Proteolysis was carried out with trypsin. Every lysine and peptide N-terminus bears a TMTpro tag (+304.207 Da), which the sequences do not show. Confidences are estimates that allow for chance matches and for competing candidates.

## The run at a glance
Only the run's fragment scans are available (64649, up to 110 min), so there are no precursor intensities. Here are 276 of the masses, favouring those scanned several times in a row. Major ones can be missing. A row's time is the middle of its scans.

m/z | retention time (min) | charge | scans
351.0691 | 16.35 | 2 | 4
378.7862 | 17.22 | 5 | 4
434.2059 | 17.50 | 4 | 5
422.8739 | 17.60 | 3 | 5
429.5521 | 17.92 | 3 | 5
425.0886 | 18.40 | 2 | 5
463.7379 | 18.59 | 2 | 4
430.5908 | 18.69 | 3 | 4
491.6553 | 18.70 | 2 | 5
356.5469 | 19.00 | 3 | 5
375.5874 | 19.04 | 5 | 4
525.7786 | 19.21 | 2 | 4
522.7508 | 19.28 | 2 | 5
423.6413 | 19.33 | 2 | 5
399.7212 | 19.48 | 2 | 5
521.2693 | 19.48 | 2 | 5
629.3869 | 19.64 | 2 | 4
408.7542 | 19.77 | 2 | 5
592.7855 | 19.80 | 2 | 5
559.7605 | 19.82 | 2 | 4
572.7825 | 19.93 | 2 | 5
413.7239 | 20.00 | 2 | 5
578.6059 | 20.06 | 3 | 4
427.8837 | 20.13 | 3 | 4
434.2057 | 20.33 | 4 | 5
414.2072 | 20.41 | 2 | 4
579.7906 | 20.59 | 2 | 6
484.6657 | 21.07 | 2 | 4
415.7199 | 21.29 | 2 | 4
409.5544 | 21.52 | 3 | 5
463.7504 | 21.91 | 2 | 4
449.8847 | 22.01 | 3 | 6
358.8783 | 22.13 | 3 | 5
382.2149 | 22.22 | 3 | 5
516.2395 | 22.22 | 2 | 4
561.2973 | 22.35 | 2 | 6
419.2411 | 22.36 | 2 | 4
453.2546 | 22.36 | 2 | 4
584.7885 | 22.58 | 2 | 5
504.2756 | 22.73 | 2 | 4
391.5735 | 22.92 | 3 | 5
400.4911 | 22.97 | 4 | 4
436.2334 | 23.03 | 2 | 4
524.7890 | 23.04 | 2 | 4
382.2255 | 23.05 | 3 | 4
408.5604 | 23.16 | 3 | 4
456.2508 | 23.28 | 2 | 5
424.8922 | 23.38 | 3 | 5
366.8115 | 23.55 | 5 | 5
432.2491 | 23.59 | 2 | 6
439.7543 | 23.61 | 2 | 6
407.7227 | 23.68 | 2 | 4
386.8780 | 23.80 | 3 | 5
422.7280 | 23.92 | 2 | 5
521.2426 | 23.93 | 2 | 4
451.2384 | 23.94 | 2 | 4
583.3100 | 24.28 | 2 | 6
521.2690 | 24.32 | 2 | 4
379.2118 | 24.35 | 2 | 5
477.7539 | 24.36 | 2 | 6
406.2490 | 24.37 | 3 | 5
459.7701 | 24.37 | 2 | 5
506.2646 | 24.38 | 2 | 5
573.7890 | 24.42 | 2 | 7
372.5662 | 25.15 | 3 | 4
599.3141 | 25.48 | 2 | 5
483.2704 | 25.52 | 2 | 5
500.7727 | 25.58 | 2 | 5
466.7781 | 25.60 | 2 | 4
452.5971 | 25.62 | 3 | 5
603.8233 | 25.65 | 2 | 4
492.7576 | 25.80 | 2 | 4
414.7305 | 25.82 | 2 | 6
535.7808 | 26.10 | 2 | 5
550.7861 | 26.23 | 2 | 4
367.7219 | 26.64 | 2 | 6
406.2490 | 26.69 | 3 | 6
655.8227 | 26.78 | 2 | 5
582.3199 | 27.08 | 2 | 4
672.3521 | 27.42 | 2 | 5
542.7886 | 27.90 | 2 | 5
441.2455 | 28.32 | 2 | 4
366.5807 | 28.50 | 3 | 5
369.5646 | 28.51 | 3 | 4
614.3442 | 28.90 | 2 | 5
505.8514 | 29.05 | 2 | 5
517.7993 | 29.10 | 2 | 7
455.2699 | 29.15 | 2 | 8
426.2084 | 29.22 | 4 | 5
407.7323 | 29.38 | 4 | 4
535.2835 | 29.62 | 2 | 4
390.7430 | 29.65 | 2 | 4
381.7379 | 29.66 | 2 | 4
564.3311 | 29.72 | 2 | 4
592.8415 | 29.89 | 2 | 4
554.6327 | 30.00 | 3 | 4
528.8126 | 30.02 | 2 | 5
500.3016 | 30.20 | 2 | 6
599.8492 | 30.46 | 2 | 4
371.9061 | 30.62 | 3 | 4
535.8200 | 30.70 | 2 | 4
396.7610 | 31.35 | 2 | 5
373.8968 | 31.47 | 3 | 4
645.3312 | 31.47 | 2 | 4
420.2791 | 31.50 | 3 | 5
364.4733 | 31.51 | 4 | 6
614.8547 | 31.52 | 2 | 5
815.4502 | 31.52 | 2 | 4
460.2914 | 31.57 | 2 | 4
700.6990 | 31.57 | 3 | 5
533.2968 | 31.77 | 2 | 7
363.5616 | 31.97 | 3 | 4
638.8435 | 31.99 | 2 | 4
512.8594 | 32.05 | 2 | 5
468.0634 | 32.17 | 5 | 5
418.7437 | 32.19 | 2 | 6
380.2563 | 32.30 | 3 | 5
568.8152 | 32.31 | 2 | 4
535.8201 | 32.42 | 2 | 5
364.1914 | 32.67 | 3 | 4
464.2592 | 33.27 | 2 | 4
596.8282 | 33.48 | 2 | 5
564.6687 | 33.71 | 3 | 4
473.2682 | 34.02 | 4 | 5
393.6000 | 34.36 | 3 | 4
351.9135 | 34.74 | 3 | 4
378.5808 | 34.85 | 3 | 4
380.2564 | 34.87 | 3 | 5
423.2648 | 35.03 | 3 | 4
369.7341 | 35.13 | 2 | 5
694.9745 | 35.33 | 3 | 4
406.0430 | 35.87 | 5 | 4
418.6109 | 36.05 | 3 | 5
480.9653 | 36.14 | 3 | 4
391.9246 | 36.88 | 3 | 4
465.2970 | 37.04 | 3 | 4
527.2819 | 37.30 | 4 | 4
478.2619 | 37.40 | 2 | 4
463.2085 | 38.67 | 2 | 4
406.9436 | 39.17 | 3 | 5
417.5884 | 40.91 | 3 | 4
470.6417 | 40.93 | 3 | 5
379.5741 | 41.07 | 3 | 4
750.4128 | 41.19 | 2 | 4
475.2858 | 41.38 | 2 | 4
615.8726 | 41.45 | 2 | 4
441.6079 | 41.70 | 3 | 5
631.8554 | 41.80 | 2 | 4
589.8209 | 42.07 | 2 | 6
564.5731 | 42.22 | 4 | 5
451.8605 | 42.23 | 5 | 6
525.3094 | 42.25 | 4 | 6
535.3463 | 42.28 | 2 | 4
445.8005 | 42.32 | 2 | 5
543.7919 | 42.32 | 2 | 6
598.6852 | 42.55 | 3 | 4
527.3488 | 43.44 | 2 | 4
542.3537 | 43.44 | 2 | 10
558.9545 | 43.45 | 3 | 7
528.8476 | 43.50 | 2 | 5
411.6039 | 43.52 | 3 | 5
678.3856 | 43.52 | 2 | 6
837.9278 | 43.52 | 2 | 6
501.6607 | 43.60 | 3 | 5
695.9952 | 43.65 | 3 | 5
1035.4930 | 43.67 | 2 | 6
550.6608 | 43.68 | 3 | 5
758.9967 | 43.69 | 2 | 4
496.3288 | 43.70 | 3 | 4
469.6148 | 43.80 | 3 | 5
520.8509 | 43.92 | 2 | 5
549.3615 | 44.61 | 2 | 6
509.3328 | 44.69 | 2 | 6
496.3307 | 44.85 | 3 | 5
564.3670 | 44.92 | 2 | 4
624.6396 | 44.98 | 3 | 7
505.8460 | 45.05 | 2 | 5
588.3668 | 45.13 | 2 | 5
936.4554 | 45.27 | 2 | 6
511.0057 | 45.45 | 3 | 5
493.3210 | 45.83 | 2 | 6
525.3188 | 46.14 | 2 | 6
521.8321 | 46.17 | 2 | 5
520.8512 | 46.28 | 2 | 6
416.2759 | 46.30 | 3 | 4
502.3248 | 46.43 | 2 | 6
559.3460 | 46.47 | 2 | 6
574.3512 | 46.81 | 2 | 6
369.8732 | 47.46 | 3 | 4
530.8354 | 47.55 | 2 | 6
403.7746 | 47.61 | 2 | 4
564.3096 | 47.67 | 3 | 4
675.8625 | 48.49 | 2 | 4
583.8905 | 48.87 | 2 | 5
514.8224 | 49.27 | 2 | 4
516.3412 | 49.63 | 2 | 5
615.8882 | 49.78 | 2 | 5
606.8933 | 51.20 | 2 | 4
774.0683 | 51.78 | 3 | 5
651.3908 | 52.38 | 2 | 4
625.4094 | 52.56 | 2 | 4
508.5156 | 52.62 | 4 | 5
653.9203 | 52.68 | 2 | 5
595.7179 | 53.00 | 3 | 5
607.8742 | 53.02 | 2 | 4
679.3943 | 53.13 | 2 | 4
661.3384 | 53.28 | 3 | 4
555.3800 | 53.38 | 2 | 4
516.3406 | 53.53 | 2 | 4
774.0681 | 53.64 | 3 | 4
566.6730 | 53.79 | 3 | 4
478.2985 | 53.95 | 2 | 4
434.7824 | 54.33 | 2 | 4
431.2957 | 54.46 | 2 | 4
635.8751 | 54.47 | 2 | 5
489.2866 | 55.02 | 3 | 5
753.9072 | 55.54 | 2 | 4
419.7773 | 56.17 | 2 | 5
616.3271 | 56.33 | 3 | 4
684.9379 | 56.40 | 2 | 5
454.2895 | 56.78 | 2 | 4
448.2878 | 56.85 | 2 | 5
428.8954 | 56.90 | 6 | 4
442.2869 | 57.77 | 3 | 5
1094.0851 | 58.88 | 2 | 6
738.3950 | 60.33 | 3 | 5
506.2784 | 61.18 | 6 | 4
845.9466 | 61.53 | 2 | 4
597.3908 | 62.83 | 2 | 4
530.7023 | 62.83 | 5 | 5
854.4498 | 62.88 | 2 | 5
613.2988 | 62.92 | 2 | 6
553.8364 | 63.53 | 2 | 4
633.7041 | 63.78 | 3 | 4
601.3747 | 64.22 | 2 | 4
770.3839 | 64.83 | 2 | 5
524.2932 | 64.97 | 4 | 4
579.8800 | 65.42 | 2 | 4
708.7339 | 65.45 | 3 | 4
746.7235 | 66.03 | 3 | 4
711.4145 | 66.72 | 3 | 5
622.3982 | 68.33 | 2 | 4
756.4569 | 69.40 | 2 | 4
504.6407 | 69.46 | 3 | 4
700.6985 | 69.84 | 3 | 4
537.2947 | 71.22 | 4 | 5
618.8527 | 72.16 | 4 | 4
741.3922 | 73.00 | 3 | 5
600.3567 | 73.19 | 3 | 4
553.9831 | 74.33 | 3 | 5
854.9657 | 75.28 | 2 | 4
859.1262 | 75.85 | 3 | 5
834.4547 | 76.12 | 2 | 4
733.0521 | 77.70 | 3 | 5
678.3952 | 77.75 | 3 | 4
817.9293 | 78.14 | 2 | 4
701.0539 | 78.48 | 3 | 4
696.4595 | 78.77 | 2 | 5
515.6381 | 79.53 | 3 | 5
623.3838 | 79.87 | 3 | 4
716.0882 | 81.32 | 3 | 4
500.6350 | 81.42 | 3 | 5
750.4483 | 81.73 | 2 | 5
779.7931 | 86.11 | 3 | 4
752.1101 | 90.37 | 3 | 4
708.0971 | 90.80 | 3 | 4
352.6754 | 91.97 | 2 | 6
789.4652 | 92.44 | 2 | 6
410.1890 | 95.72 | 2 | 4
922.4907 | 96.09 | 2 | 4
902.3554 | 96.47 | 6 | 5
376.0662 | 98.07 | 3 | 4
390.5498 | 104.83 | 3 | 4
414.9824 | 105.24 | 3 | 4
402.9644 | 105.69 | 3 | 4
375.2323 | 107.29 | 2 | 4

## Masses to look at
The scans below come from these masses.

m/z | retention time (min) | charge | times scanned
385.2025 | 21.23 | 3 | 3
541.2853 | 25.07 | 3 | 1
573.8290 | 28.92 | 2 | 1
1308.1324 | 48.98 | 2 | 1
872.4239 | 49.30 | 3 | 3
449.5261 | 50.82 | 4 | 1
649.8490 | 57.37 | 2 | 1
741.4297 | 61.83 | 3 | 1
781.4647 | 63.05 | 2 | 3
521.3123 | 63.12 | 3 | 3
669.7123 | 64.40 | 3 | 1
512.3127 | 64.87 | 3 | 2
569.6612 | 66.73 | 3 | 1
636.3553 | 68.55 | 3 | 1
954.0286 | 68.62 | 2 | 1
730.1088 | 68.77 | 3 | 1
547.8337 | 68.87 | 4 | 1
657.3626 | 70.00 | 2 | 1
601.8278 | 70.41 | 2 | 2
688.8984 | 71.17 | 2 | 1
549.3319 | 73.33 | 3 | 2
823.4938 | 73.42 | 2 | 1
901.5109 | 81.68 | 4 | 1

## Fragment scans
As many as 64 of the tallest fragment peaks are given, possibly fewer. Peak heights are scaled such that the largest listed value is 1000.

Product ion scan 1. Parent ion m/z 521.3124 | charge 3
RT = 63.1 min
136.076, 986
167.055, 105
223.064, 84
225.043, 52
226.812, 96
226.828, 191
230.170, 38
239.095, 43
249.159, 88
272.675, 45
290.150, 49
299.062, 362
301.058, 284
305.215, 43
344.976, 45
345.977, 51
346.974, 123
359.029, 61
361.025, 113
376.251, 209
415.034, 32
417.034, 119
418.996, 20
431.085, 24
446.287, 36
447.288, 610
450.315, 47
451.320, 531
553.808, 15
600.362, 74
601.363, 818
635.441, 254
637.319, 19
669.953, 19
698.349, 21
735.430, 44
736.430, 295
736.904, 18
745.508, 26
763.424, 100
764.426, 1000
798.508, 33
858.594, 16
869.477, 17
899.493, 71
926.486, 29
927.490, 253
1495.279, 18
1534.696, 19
Assigned peaks: 136.076: Imm-Y, 305.215: whole tag, 376.251: b1+, 447.288: b2+, 451.320: y1+, 601.363: b4+, 635.441: y3+, 736.430: a5+, 764.426: b5+, 798.508: y4+, 899.493: a6+, 927.490: b6+
Peptide call: AAPGYYLAK
Estimated confidence: 0.99

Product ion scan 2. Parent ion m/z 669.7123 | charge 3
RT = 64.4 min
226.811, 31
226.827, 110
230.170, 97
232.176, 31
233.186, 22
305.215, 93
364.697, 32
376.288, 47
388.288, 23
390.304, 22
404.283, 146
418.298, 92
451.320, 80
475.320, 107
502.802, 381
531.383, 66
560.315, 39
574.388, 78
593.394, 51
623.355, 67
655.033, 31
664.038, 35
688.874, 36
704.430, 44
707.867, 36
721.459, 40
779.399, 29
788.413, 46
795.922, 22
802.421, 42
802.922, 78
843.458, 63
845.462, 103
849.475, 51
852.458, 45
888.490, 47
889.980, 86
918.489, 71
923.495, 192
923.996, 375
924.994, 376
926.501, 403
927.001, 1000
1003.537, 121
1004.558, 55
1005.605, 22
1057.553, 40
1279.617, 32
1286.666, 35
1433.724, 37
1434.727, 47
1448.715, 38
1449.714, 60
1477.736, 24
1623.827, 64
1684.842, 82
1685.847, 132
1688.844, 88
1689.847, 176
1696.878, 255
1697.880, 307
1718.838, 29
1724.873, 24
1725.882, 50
Assigned peaks: 305.215: whole tag, 390.304: a1+, 418.298: b1+, 502.802: y6++, 531.383: b2+, 560.315: y7++, 664.038: precursor-NH3+++, 704.430: y4-NH3+, 721.459: y4+, 1003.537: b7+, 1286.666: b9+
Peptide call: LIGQGDDPWGGKR
Estimated confidence: 0.90

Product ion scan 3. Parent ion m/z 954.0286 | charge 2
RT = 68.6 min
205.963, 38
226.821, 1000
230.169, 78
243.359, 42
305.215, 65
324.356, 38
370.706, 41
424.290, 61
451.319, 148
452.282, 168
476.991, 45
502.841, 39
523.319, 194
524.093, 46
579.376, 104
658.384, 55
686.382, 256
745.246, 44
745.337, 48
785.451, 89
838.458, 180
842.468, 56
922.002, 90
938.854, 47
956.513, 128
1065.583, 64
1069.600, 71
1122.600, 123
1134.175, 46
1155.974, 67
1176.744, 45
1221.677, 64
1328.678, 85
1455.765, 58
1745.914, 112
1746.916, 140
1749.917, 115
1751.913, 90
Assigned peaks: 305.215: whole tag, 424.290: a1+, 451.319: y1+, 452.282: b1+, 523.319: b2+, 579.376: y2+, 658.384: a3+, 686.382: b3+, 785.451: b4+, 838.458: y5+, 842.468: b5+, 956.513: b6+, 1065.583: y7+, 1069.600: b7+, 1122.600: y8+, 1221.677: y9+, 1328.678: b10+, 1455.765: y11+
Peptide call: FAYVGNIGSDQK
Estimated confidence: 0.99

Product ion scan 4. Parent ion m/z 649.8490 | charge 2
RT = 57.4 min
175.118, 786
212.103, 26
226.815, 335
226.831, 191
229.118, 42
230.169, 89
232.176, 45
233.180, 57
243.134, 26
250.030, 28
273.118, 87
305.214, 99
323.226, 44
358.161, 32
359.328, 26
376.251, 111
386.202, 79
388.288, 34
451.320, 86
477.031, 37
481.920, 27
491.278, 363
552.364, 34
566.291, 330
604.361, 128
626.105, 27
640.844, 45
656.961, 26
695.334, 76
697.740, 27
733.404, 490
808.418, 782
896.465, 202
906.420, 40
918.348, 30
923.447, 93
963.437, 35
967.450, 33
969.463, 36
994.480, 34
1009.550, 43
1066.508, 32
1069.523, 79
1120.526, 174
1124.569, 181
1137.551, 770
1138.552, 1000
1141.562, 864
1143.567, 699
Assigned peaks: 175.118: y1+, 229.118: int(DI), 243.134: int(IE), 273.118: y2-NH3+, 305.214: whole tag, 358.161: int(DIE), 376.251: b1+, 386.202: y3-NH3+, 491.278: b2+, 566.291: y4+, 604.361: b3+, 640.844: precursor-H2O++, 695.334: y5+, 733.404: b4+, 808.418: y6+, 896.465: b5+, 906.420: y7-NH3+, 923.447: y7+, 1009.550: b6+, 1124.569: b7+
Peptide call: ADIEYLDR
Estimated confidence: 0.99

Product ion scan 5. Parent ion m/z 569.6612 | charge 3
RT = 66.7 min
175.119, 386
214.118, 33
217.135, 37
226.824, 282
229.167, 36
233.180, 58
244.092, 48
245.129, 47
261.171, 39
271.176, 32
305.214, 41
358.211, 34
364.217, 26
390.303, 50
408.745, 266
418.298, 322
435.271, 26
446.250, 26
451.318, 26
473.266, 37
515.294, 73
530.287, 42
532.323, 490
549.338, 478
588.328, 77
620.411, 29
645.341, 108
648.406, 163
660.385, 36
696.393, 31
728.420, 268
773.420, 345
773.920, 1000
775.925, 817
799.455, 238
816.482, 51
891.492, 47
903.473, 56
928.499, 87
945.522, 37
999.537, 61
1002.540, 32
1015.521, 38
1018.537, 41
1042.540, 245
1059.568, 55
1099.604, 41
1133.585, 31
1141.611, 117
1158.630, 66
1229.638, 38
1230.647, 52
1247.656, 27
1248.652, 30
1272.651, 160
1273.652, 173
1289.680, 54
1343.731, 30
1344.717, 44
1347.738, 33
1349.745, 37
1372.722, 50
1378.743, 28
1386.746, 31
Assigned peaks: 175.119: y1+, 214.118: int(VN), 217.135: int(PF-CO), 244.092: int(NE), 245.129: int(PF), 271.176: y2-NH3+, 305.214: whole tag, 358.211: int(PFL), 390.303: a1+, 408.745: y7++, 418.298: b1+, 435.271: y3+, 473.266: y8++, 515.294: y4-NH3+, 530.287: y9++, 532.323: y4+, 549.338: b2+, 588.328: b8++, 620.411: a3+, 645.341: y11++, 648.406: b3+, 728.420: y6-NH3+, 799.455: y7-NH3+, 816.482: y7+, 891.492: b5+, 928.499: y8-NH3+, 945.522: y8+, 1042.540: y9-NH3+, 1059.568: y9+, 1141.611: y10-NH3+, 1158.630: y10+, 1272.651: y11-NH3+, 1273.652: y11-NH3+ 13C, 1289.680: y11+
Peptide call: LMVNEAGRPFLR
Estimated confidence: 0.99

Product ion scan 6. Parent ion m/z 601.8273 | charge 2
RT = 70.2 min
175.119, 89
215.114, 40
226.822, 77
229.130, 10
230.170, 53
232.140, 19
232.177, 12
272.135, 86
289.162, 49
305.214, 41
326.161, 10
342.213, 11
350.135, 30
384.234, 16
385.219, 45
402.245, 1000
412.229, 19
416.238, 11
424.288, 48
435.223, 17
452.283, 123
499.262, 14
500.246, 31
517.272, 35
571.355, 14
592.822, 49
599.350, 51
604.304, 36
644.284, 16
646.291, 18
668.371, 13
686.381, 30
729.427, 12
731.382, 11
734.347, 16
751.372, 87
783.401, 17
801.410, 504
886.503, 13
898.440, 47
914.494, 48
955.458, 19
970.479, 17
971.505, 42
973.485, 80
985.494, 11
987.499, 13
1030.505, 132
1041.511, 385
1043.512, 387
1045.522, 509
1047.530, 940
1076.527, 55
Assigned peaks: 175.119: y1+, 215.114: y2-NH3+, 232.140: y2+, 272.135: y3-NH3+, 289.162: y3+, 305.214: whole tag, 350.135: int(FSD), 384.234: y4-H2O+, 385.219: y4-NH3+, 402.245: y4+, 424.288: a1+, 452.283: b1+, 499.262: y5-H2O+, 500.246: y5-NH3+, 517.272: y5+, 571.355: a2+, 592.822: precursor-H2O++, 599.350: b2+, 604.304: y6+, 668.371: b3-H2O+, 686.381: b3+, 734.347: y7-NH3+, 751.372: y7+, 783.401: b4-H2O+, 801.410: b4+, 886.503: a5+, 914.494: b5+
Peptide call: FFSDIGGR
Estimated confidence: 0.99

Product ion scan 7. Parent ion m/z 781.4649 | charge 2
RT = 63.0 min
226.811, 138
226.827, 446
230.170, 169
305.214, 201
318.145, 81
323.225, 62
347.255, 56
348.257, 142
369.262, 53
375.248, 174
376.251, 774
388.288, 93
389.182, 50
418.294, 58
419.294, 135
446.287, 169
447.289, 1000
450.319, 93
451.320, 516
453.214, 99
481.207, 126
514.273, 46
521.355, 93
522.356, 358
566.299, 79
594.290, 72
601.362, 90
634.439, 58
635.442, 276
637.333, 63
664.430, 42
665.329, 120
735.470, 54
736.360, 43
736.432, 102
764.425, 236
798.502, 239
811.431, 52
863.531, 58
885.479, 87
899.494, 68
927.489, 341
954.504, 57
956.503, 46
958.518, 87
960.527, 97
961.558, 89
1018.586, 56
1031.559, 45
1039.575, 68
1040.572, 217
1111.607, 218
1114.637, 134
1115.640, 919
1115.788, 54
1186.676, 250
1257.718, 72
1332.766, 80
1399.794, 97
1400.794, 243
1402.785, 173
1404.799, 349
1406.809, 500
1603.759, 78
Same neutral mass as scan 1, in a different charge state and at about the same time. The peaks in common include scan 1's b1+, b2+, b4+, b5+, b6+, y1+, y3+ and y4+.
Assigned peaks: 305.214: whole tag, 318.145: int(PGY), 348.257: a1+, 376.251: b1+, 389.182: int(APGY), 419.294: a2+, 447.289: b2+, 451.320: y1+, 481.207: int(PGYY), 522.356: y2+, 594.290: int(PGYYL), 601.362: b4+, 635.442: y3+, 665.329: int(PGYYLA), 736.432: a5+, 764.425: b5+, 798.502: y4+, 899.494: a6+, 927.489: b6+, 961.558: y5+, 1018.586: y6+, 1040.572: b7+, 1111.607: b8+, 1115.640: y7+, 1186.676: y8+
Peptide call: AAPGYYLAK
Estimated confidence: 0.99

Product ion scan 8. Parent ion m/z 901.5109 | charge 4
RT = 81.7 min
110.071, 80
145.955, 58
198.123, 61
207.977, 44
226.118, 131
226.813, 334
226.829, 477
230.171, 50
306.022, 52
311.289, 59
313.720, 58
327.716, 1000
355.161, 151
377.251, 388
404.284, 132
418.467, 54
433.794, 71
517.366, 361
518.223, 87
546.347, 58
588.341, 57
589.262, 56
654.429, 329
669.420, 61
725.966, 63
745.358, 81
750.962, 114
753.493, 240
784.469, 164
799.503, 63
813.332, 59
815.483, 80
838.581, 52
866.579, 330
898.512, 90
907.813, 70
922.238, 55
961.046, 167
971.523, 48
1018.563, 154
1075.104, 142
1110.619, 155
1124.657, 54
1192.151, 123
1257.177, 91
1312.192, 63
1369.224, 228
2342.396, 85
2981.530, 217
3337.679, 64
Assigned peaks: 110.071: Imm-H, 198.123: int(PQ-CO), 226.118: int(PQ), 327.716: b3++, 355.161: int(PQE), 377.251: b4++, 404.284: b1+, 433.794: b5++, 517.366: b2+, 518.223: int(PQEY), 546.347: b7++, 588.341: y6+, 589.262: int(PQEYA), 654.429: b3+, 750.962: y12++, 753.493: b4+, 784.469: y8+, 815.483: y13++, 838.581: a5+, 866.579: b5+, 898.512: y9+, 961.046: y15++, 1018.563: y16++, 1075.104: y17++, 1110.619: y18++, 1192.151: y19++, 1312.192: y21-NH3++, 1369.224: y22++
Peptide call: VLHVIPQEYAIDYQEGIKNPVGLSGVR
Estimated confidence: 0.99

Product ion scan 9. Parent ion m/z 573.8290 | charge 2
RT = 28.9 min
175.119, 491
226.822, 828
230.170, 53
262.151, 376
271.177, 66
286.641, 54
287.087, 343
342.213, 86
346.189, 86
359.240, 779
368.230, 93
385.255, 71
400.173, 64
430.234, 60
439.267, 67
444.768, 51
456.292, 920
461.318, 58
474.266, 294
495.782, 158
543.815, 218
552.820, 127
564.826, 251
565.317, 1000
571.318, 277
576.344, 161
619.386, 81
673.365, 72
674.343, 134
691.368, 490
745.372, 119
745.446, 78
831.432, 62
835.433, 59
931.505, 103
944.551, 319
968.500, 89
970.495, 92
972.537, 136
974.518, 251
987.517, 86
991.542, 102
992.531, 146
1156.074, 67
Assigned peaks: 175.119: y1+, 271.177: y2-NH3+, 368.230: y3-NH3+, 385.255: y3+, 430.234: b5++, 439.267: y4-NH3+, 456.292: y4+, 461.318: b1+, 564.826: precursor-H2O++, 565.317: precursor-NH3++, 571.318: y5+, 576.344: b2+, 674.343: b3-NH3+, 691.368: b3+, 745.372: b4-NH3+, 944.551: a6+, 972.537: b6+
Peptide call: RDDAPLR
Estimated confidence: 0.99

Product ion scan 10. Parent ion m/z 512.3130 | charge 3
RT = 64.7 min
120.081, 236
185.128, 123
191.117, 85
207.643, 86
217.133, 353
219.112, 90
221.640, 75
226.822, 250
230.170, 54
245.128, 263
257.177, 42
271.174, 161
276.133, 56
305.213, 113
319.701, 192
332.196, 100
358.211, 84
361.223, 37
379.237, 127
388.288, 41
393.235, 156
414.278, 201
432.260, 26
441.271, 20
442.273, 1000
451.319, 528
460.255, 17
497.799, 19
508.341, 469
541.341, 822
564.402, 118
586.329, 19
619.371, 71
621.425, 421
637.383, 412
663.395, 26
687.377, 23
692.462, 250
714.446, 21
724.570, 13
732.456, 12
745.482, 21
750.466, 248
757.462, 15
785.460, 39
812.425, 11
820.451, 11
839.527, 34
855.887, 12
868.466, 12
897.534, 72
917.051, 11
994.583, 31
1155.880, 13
Assigned peaks: 120.081: Imm-F, 217.133: int(PF-CO), 221.640: b1++, 245.128: int(PF), 271.174: b2++, 305.213: whole tag, 319.701: b3++, 358.211: int(PFL), 393.235: b4++, 414.278: a1+, 442.273: b1+, 451.319: y1+, 497.799: y6++, 508.341: y2+, 541.341: b2+, 619.371: y3-H2O+, 637.383: y3+, 732.456: y4-H2O+, 750.466: y4+, 757.462: a4+, 785.460: b4+, 897.534: y5+, 994.583: y6+
Peptide call: HVPFLEGK
Estimated confidence: 0.99

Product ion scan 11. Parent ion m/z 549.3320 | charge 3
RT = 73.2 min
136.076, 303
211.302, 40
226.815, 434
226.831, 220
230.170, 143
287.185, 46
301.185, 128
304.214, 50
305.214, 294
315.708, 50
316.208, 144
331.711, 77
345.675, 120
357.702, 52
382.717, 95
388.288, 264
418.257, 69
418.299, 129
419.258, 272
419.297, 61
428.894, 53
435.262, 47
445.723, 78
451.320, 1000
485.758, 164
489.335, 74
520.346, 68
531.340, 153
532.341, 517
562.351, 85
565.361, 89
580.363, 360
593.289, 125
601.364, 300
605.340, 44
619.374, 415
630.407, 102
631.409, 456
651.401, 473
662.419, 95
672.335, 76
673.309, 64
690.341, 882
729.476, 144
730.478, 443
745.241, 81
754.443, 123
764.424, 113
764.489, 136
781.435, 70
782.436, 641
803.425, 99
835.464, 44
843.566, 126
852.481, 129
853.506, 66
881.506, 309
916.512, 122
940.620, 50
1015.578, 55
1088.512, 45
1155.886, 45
Assigned peaks: 305.214: whole tag, 345.675: y6++, 419.258: b1+, 532.341: b2+, 593.289: y5+, 631.409: b3+, 672.335: y6-H2O+, 673.309: y6-NH3+, 690.341: y6+, 730.478: b4+, 803.425: y7+, 843.566: b5+, 916.512: y8+, 1015.578: y9+
Peptide call: NIVVIIPSTTER
Estimated confidence: 0.99
Probable second peptide in the scan: NLSYVLAEK, 3+, precursor 549.00. Ions: 451.320: y1+, 580.363: y2+, 619.374: b3+, 651.401: y3+, 764.489: y4+, 782.436: b4+, 881.506: b5+

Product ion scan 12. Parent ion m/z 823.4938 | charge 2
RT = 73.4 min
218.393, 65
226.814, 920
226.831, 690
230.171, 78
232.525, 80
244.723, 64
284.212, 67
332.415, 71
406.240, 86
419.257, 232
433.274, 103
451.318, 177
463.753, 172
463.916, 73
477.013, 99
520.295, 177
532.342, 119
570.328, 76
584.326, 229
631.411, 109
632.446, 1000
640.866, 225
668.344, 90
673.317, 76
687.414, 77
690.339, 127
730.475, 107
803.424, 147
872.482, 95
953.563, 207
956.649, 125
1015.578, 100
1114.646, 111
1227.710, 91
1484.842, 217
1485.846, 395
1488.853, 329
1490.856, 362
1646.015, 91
The same neutral mass as scan 11, in a different charge state and at about the same time. The peaks in common include that scan's b1+, b2+, b3+, b4+, y6+, y7+ and y9+.
Assigned peaks: 419.257: b1+, 532.342: b2+, 631.411: b3+, 673.317: y6-NH3+, 690.339: y6+, 730.475: b4+, 803.424: y7+, 956.649: b6+, 1015.578: y9+, 1114.646: y10+, 1227.710: y11+
Peptide call: NIVVIIPSTTER
Estimated confidence: 0.99

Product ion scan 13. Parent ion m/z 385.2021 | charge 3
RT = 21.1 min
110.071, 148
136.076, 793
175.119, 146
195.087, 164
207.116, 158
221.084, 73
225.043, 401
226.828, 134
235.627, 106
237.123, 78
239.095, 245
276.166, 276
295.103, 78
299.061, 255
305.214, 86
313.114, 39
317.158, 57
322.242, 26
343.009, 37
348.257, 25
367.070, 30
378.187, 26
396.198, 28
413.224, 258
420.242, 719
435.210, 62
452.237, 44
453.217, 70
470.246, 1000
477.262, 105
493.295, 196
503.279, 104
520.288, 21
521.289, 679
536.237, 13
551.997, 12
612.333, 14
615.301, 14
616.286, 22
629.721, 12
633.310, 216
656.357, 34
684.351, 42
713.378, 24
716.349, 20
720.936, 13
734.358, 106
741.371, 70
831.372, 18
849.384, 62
Assigned peaks: 110.071: Imm-H, 136.076: Imm-Y, 175.119: y1+, 195.087: int(GH), 207.116: y3++, 235.627: y4++, 276.166: y2+, 305.214: whole tag, 317.158: y5++, 396.198: y3-NH3+, 413.224: y3+, 420.242: b1+, 452.237: y4-H2O+, 453.217: y4-NH3+, 470.246: y4+, 493.295: a2+, 503.279: b2-H2O+, 521.289: b2+, 615.301: y5-H2O+, 616.286: y5-NH3+, 633.310: y5+, 656.357: a3+, 684.351: b3+, 713.378: a4+, 716.349: y6-H2O+, 734.358: y6+, 741.371: b4+
Peptide call: DTYGHTR
Estimated confidence: 0.99

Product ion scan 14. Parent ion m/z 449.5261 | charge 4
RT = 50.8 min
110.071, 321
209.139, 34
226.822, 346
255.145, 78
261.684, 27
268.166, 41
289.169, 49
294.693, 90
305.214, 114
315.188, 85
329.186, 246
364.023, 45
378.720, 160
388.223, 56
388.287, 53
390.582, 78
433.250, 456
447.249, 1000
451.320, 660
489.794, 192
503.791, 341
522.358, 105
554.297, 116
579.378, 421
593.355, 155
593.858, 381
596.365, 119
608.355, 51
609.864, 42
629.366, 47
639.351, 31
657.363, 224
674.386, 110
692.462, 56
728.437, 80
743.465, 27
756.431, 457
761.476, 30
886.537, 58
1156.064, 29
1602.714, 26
Assigned peaks: 110.071: Imm-H, 261.684: y2++, 268.166: int(PLG), 305.214: whole tag, 329.186: b4++, 378.720: b5++, 447.249: b6++, 451.320: y1+, 503.791: b7++, 522.358: y2+, 579.378: y3+, 629.366: a4+, 639.351: b4-H2O+, 657.363: b4+, 692.462: y4+, 728.437: a5+, 756.431: b5+
Peptide call: AGSHVHIPLGAK
Estimated confidence: 0.99

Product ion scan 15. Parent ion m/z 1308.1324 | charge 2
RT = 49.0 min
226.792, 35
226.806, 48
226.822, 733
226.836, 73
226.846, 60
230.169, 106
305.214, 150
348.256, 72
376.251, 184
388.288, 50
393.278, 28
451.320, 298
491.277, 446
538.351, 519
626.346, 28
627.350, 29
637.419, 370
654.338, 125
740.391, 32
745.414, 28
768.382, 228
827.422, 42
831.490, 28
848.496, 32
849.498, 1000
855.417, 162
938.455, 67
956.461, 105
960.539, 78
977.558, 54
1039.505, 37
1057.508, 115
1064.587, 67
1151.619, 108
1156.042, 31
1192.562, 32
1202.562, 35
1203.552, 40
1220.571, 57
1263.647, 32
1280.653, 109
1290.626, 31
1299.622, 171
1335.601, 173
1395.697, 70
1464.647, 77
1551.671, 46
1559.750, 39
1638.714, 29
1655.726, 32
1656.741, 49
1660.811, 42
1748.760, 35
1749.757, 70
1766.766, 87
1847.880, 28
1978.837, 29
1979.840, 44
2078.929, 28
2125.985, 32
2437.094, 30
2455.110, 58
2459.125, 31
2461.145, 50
Assigned peaks: 305.214: whole tag, 348.256: a1+, 376.251: b1+, 451.320: y1+, 491.277: b2+, 538.351: y2+, 626.346: a3+, 637.419: y3+, 654.338: b3+, 740.391: a4+, 768.382: b4+, 827.422: a5+, 831.490: y5-H2O+, 849.498: y5+, 855.417: b5+, 938.455: b6-H2O+, 956.461: b6+, 960.539: y6-NH3+, 977.558: y6+, 1039.505: b7-H2O+, 1057.508: b7+, 1064.587: y7+, 1151.619: y8+, 1202.562: b8-H2O+, 1203.552: b8-NH3+, 1220.571: b8+, 1263.647: y9-NH3+, 1280.653: y9+, 1299.622: precursor-NH3++, 1335.601: b9+, 1395.697: y10+, 1464.647: b10+, 1551.671: b11+, 1638.714: b12+, 1748.760: b13-H2O+, 1749.757: b13-H2O+ 13C, 1766.766: b13+, 1847.880: y14+, 1978.837: b15+, 1979.840: b15+ 13C
Peptide call: ADYNSTTYDESSQPDVSK
Estimated confidence: 0.99

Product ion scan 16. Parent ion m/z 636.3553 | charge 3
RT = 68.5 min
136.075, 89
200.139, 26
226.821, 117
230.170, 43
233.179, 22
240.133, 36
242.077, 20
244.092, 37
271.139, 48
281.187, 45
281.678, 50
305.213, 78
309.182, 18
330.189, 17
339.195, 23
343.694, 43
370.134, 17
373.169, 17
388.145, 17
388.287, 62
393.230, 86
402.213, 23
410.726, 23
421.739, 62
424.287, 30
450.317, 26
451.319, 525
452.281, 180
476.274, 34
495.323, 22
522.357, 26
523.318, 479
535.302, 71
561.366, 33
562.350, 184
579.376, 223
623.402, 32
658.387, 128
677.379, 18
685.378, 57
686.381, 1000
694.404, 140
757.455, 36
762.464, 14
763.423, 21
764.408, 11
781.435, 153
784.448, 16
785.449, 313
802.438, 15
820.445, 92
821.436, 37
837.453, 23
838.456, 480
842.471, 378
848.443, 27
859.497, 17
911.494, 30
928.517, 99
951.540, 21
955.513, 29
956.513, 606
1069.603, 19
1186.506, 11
Same neutral mass as scan 3, in a different charge state and at about the same time. The peaks in common include scan 3's b3+, b4+, b5+, b6+, b7+, y1+, y2+ and y5+.
Assigned peaks: 136.075: Imm-Y, 244.092: int(DQ), 271.139: int(VGN), 281.678: y2-NH3++, 305.213: whole tag, 339.195: y3-NH3++, 373.169: int(IGSD), 388.145: int(GSDQ), 410.726: y5-H2O++, 424.287: a1+, 451.319: y1+, 452.281: b1+, 476.274: y6++, 495.323: a2+, 523.318: b2+, 561.366: y2-H2O+, 562.350: y2-NH3+, 579.376: y2+, 658.387: a3+, 677.379: y3-NH3+, 686.381: b3+, 694.404: y3+, 757.455: a4+, 763.423: y4-H2O+, 764.408: y4-NH3+, 781.435: y4+, 785.449: b4+, 820.445: y5-H2O+, 821.436: y5-NH3+, 838.456: y5+, 842.471: b5+, 928.517: a6+, 951.540: y6+, 956.513: b6+, 1069.603: b7+
Peptide call: FAYVGNIGSDQK
Estimated confidence: 0.99

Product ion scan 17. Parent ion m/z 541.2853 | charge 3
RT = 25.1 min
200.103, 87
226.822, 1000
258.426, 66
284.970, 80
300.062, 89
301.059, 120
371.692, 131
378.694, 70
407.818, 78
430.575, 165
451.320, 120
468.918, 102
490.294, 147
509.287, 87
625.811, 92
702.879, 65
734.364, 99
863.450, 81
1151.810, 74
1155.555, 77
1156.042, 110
Assigned peaks: -
Peptide call: no peptide assigned

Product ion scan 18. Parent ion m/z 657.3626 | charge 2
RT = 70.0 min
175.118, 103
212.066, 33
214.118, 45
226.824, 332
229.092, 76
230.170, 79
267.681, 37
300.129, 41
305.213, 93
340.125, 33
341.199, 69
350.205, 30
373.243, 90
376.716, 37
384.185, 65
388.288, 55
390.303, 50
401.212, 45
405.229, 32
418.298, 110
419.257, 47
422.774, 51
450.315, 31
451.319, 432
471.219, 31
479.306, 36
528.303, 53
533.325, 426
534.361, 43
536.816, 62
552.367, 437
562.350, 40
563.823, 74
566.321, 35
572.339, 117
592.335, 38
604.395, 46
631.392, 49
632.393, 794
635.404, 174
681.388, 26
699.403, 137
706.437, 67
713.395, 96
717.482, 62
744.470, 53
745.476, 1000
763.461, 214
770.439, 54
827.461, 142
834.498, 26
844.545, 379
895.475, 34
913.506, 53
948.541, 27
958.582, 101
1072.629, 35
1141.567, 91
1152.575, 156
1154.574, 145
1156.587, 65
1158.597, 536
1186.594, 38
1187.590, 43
Assigned peaks: 175.118: y1+, 305.213: whole tag, 384.185: y3-NH3+, 401.212: y3+, 419.257: b1+, 471.219: y4-NH3+, 566.321: b2+, 713.395: b3+, 895.475: y7+, 913.506: b5+
Peptide call: NFFLSPER
Estimated confidence: 0.90
Probable second peptide in the scan: IDVLVNNAGAM(ox)TK, 3+, precursor 657.38. Ions: 451.319: y1+, 533.325: b2+, 552.367: y2+, 632.393: b3+, 699.403: y3+, 745.476: b4+, 770.439: y4+, 827.461: y5+, 844.545: b5+, 958.582: b6+, 1072.629: b7+

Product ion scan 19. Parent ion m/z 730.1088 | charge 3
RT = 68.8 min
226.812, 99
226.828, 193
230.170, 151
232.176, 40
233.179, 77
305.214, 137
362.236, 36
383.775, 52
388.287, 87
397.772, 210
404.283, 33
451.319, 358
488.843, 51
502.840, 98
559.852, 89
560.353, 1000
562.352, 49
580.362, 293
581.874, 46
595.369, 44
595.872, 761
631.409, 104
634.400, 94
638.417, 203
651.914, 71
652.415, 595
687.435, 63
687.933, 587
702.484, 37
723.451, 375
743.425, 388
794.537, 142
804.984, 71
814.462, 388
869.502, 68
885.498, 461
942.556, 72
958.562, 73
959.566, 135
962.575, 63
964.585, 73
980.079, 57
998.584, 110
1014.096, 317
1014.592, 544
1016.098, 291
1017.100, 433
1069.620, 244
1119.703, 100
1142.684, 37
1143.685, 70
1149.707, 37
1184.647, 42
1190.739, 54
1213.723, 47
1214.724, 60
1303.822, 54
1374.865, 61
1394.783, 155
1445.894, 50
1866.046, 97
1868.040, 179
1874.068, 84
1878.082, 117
Assigned peaks: 305.214: whole tag, 362.236: b1+, 397.772: b2++, 451.319: y1+, 502.840: b4++, 560.353: b5++, 562.352: y2-H2O+, 580.362: y2+, 595.872: b6++, 652.415: b7++, 687.933: b8++, 723.451: b9++, 743.425: y3+, 794.537: b2+, 804.984: b10++, 814.462: y4+, 869.502: b11++, 885.498: y5+, 998.584: y6+, 1069.620: y7+, 1119.703: b5+, 1184.647: y8+, 1190.739: b6+, 1303.822: b7+, 1374.865: b8+, 1394.783: y10+, 1445.894: b9+
Peptide call: GKPLDAIAAYEK
Estimated confidence: 0.99

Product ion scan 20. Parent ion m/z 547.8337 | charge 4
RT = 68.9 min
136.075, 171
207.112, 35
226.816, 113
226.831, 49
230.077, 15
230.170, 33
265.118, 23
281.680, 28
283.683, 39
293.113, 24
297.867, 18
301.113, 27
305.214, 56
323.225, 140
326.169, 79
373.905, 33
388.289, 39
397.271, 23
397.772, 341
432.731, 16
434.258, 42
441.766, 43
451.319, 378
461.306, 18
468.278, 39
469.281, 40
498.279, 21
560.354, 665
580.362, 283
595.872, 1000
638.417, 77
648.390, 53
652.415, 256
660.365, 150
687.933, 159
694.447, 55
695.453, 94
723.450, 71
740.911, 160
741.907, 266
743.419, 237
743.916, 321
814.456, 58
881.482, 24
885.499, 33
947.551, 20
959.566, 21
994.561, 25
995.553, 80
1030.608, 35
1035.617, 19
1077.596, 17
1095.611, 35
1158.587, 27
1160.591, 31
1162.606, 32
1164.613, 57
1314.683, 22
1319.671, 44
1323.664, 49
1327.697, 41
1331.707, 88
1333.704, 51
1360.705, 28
The same neutral mass as scan 19, at another charge and at about the same time. Shared peaks include scan 19's b7++, b8++, b9++, y1+, y2+, y3+, y4+ and y5+.
Assigned peaks: 136.075: Imm-Y, 265.118: int(YE-CO), 281.680: y2-H2O++, 293.113: int(YE), 305.214: whole tag, 326.169: int(PLD), 397.772: b2++, 451.319: y1+, 560.354: b5++, 580.362: y2+, 595.872: b6++, 652.415: b7++, 687.933: b8++, 723.450: b9++, 743.419: y3+, 814.456: y4+, 885.499: y5+
Peptide call: GKPLDAIAAYEK
Estimated confidence: 0.99

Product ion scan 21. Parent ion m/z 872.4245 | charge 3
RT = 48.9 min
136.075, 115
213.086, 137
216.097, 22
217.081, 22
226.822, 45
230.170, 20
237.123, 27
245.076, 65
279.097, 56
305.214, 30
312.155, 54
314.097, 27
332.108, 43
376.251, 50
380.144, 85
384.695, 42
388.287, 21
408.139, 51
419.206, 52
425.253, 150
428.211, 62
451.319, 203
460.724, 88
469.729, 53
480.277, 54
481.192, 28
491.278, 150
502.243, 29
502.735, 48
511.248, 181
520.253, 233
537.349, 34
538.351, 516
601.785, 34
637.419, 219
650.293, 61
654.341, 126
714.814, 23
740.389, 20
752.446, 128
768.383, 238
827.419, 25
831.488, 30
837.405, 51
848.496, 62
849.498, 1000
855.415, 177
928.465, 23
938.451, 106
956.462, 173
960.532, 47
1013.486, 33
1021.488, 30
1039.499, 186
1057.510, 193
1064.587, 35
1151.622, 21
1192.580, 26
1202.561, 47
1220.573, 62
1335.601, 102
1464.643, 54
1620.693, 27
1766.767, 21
The same neutral mass as scan 15, at another charge and at about the same time. Recurring here: that scan's b10+, b13+, y1+, y2+, y3+, y5+, y7+ and y8+.
Assigned peaks: 136.075: Imm-Y, 213.086: int(PD), 216.097: int(SQ), 217.081: int(ES), 245.076: int(DE), 279.097: int(DY), 305.214: whole tag, 312.155: int(PDV), 314.097: int(DES-H2O), 332.108: int(DES), 376.251: b1+, 380.144: int(TYD), 408.139: int(YDE), 425.253: y5++, 451.319: y1+, 480.277: y6-H2O++, 481.192: int(TTYD), 491.278: b2+, 538.351: y2+, 637.419: y3+, 654.341: b3+, 740.389: a4+, 752.446: y4+, 768.383: b4+, 827.419: a5+, 831.488: y5-H2O+, 837.405: b5-H2O+, 849.498: y5+, 855.415: b5+, 928.465: a6+, 938.451: b6-H2O+, 956.462: b6+, 960.532: y6-NH3+, 1039.499: b7-H2O+, 1057.510: b7+, 1064.587: y7+, 1151.622: y8+, 1192.580: a8+, 1202.561: b8-H2O+, 1220.573: b8+, 1335.601: b9+, 1464.643: b10+, 1620.693: b12-H2O+, 1766.767: b13+
Peptide call: ADYNSTTYDESSQPDVSK
Estimated confidence: 0.99

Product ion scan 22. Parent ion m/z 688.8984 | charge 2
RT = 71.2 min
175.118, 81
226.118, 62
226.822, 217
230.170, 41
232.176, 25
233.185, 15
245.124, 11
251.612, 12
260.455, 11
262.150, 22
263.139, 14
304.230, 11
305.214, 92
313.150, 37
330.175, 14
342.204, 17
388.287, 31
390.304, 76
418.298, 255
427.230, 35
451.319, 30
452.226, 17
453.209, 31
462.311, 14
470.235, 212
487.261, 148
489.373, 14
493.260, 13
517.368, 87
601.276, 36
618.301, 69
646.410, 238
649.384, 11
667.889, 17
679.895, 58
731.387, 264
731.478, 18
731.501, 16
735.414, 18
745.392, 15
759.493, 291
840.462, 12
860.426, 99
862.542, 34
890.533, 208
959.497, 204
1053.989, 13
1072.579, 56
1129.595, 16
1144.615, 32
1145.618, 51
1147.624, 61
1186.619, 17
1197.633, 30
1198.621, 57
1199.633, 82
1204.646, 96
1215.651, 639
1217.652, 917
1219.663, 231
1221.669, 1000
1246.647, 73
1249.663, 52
Assigned peaks: 175.118: y1+, 245.124: y2-NH3+, 262.150: y2+, 305.214: whole tag, 313.150: int(PQS), 342.204: int(VEL), 390.304: a1+, 418.298: b1+, 470.235: y4-NH3+, 487.261: y4+, 489.373: a2+, 517.368: b2+, 601.276: y5-NH3+, 618.301: y5+, 646.410: b3+, 679.895: precursor-H2O++, 731.387: y6+, 731.501: a4+, 759.493: b4+, 860.426: y7+, 862.542: a5+, 890.533: b5+, 959.497: y8+
Peptide call: LVELMPQSR
Estimated confidence: 0.99

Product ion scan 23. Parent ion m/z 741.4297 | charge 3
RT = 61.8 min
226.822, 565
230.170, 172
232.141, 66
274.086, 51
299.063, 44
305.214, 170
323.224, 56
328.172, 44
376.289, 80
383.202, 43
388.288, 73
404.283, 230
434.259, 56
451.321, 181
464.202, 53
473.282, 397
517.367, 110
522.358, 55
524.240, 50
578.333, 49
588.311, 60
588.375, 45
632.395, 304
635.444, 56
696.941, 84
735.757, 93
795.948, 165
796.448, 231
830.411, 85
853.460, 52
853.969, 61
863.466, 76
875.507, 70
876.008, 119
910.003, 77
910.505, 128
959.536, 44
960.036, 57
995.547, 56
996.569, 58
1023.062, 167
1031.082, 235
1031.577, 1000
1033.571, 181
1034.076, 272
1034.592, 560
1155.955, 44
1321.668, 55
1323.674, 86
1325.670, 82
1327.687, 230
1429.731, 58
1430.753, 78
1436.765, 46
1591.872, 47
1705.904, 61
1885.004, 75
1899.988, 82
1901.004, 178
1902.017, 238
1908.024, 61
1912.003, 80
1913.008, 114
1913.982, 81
Assigned peaks: 232.141: y2+, 305.214: whole tag, 376.289: a1+, 404.283: b1+, 473.282: y4+, 517.367: b2+, 588.311: y5+, 632.395: b3+, 696.941: b7++, 735.757: precursor-NH3+++, 795.948: y11++, 796.448: y11++ 13C, 830.411: y7+, 853.460: y12++, 853.969: y12++ 13C, 875.507: b10++, 876.008: b10++ 13C, 910.003: y13++, 910.505: y13++ 13C, 1705.904: y12+
Peptide call: VIDLTNKNQDQLGR
Estimated confidence: 0.99

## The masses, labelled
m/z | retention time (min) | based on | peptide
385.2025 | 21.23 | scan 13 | DTYGHTR
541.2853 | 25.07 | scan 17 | not assigned
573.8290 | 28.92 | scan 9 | RDDAPLR
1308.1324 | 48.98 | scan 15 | ADYNSTTYDESSQPDVSK
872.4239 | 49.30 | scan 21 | ADYNSTTYDESSQPDVSK
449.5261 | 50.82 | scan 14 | AGSHVHIPLGAK
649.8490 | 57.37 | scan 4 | ADIEYLDR
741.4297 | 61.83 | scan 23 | VIDLTNKNQDQLGR
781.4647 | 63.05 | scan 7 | AAPGYYLAK
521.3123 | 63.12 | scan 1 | AAPGYYLAK
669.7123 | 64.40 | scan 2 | LIGQGDDPWGGKR
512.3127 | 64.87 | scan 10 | HVPFLEGK
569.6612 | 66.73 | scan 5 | LMVNEAGRPFLR
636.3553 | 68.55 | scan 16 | FAYVGNIGSDQK
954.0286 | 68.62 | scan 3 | FAYVGNIGSDQK
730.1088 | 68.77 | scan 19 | GKPLDAIAAYEK
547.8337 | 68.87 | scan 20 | GKPLDAIAAYEK
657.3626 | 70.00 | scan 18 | NFFLSPER
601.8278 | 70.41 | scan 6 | FFSDIGGR
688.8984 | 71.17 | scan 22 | LVELMPQSR
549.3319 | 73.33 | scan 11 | NIVVIIPSTTER
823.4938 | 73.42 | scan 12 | NIVVIIPSTTER
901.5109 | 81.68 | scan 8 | VLHVIPQEYAIDYQEGIKNPVGLSGVR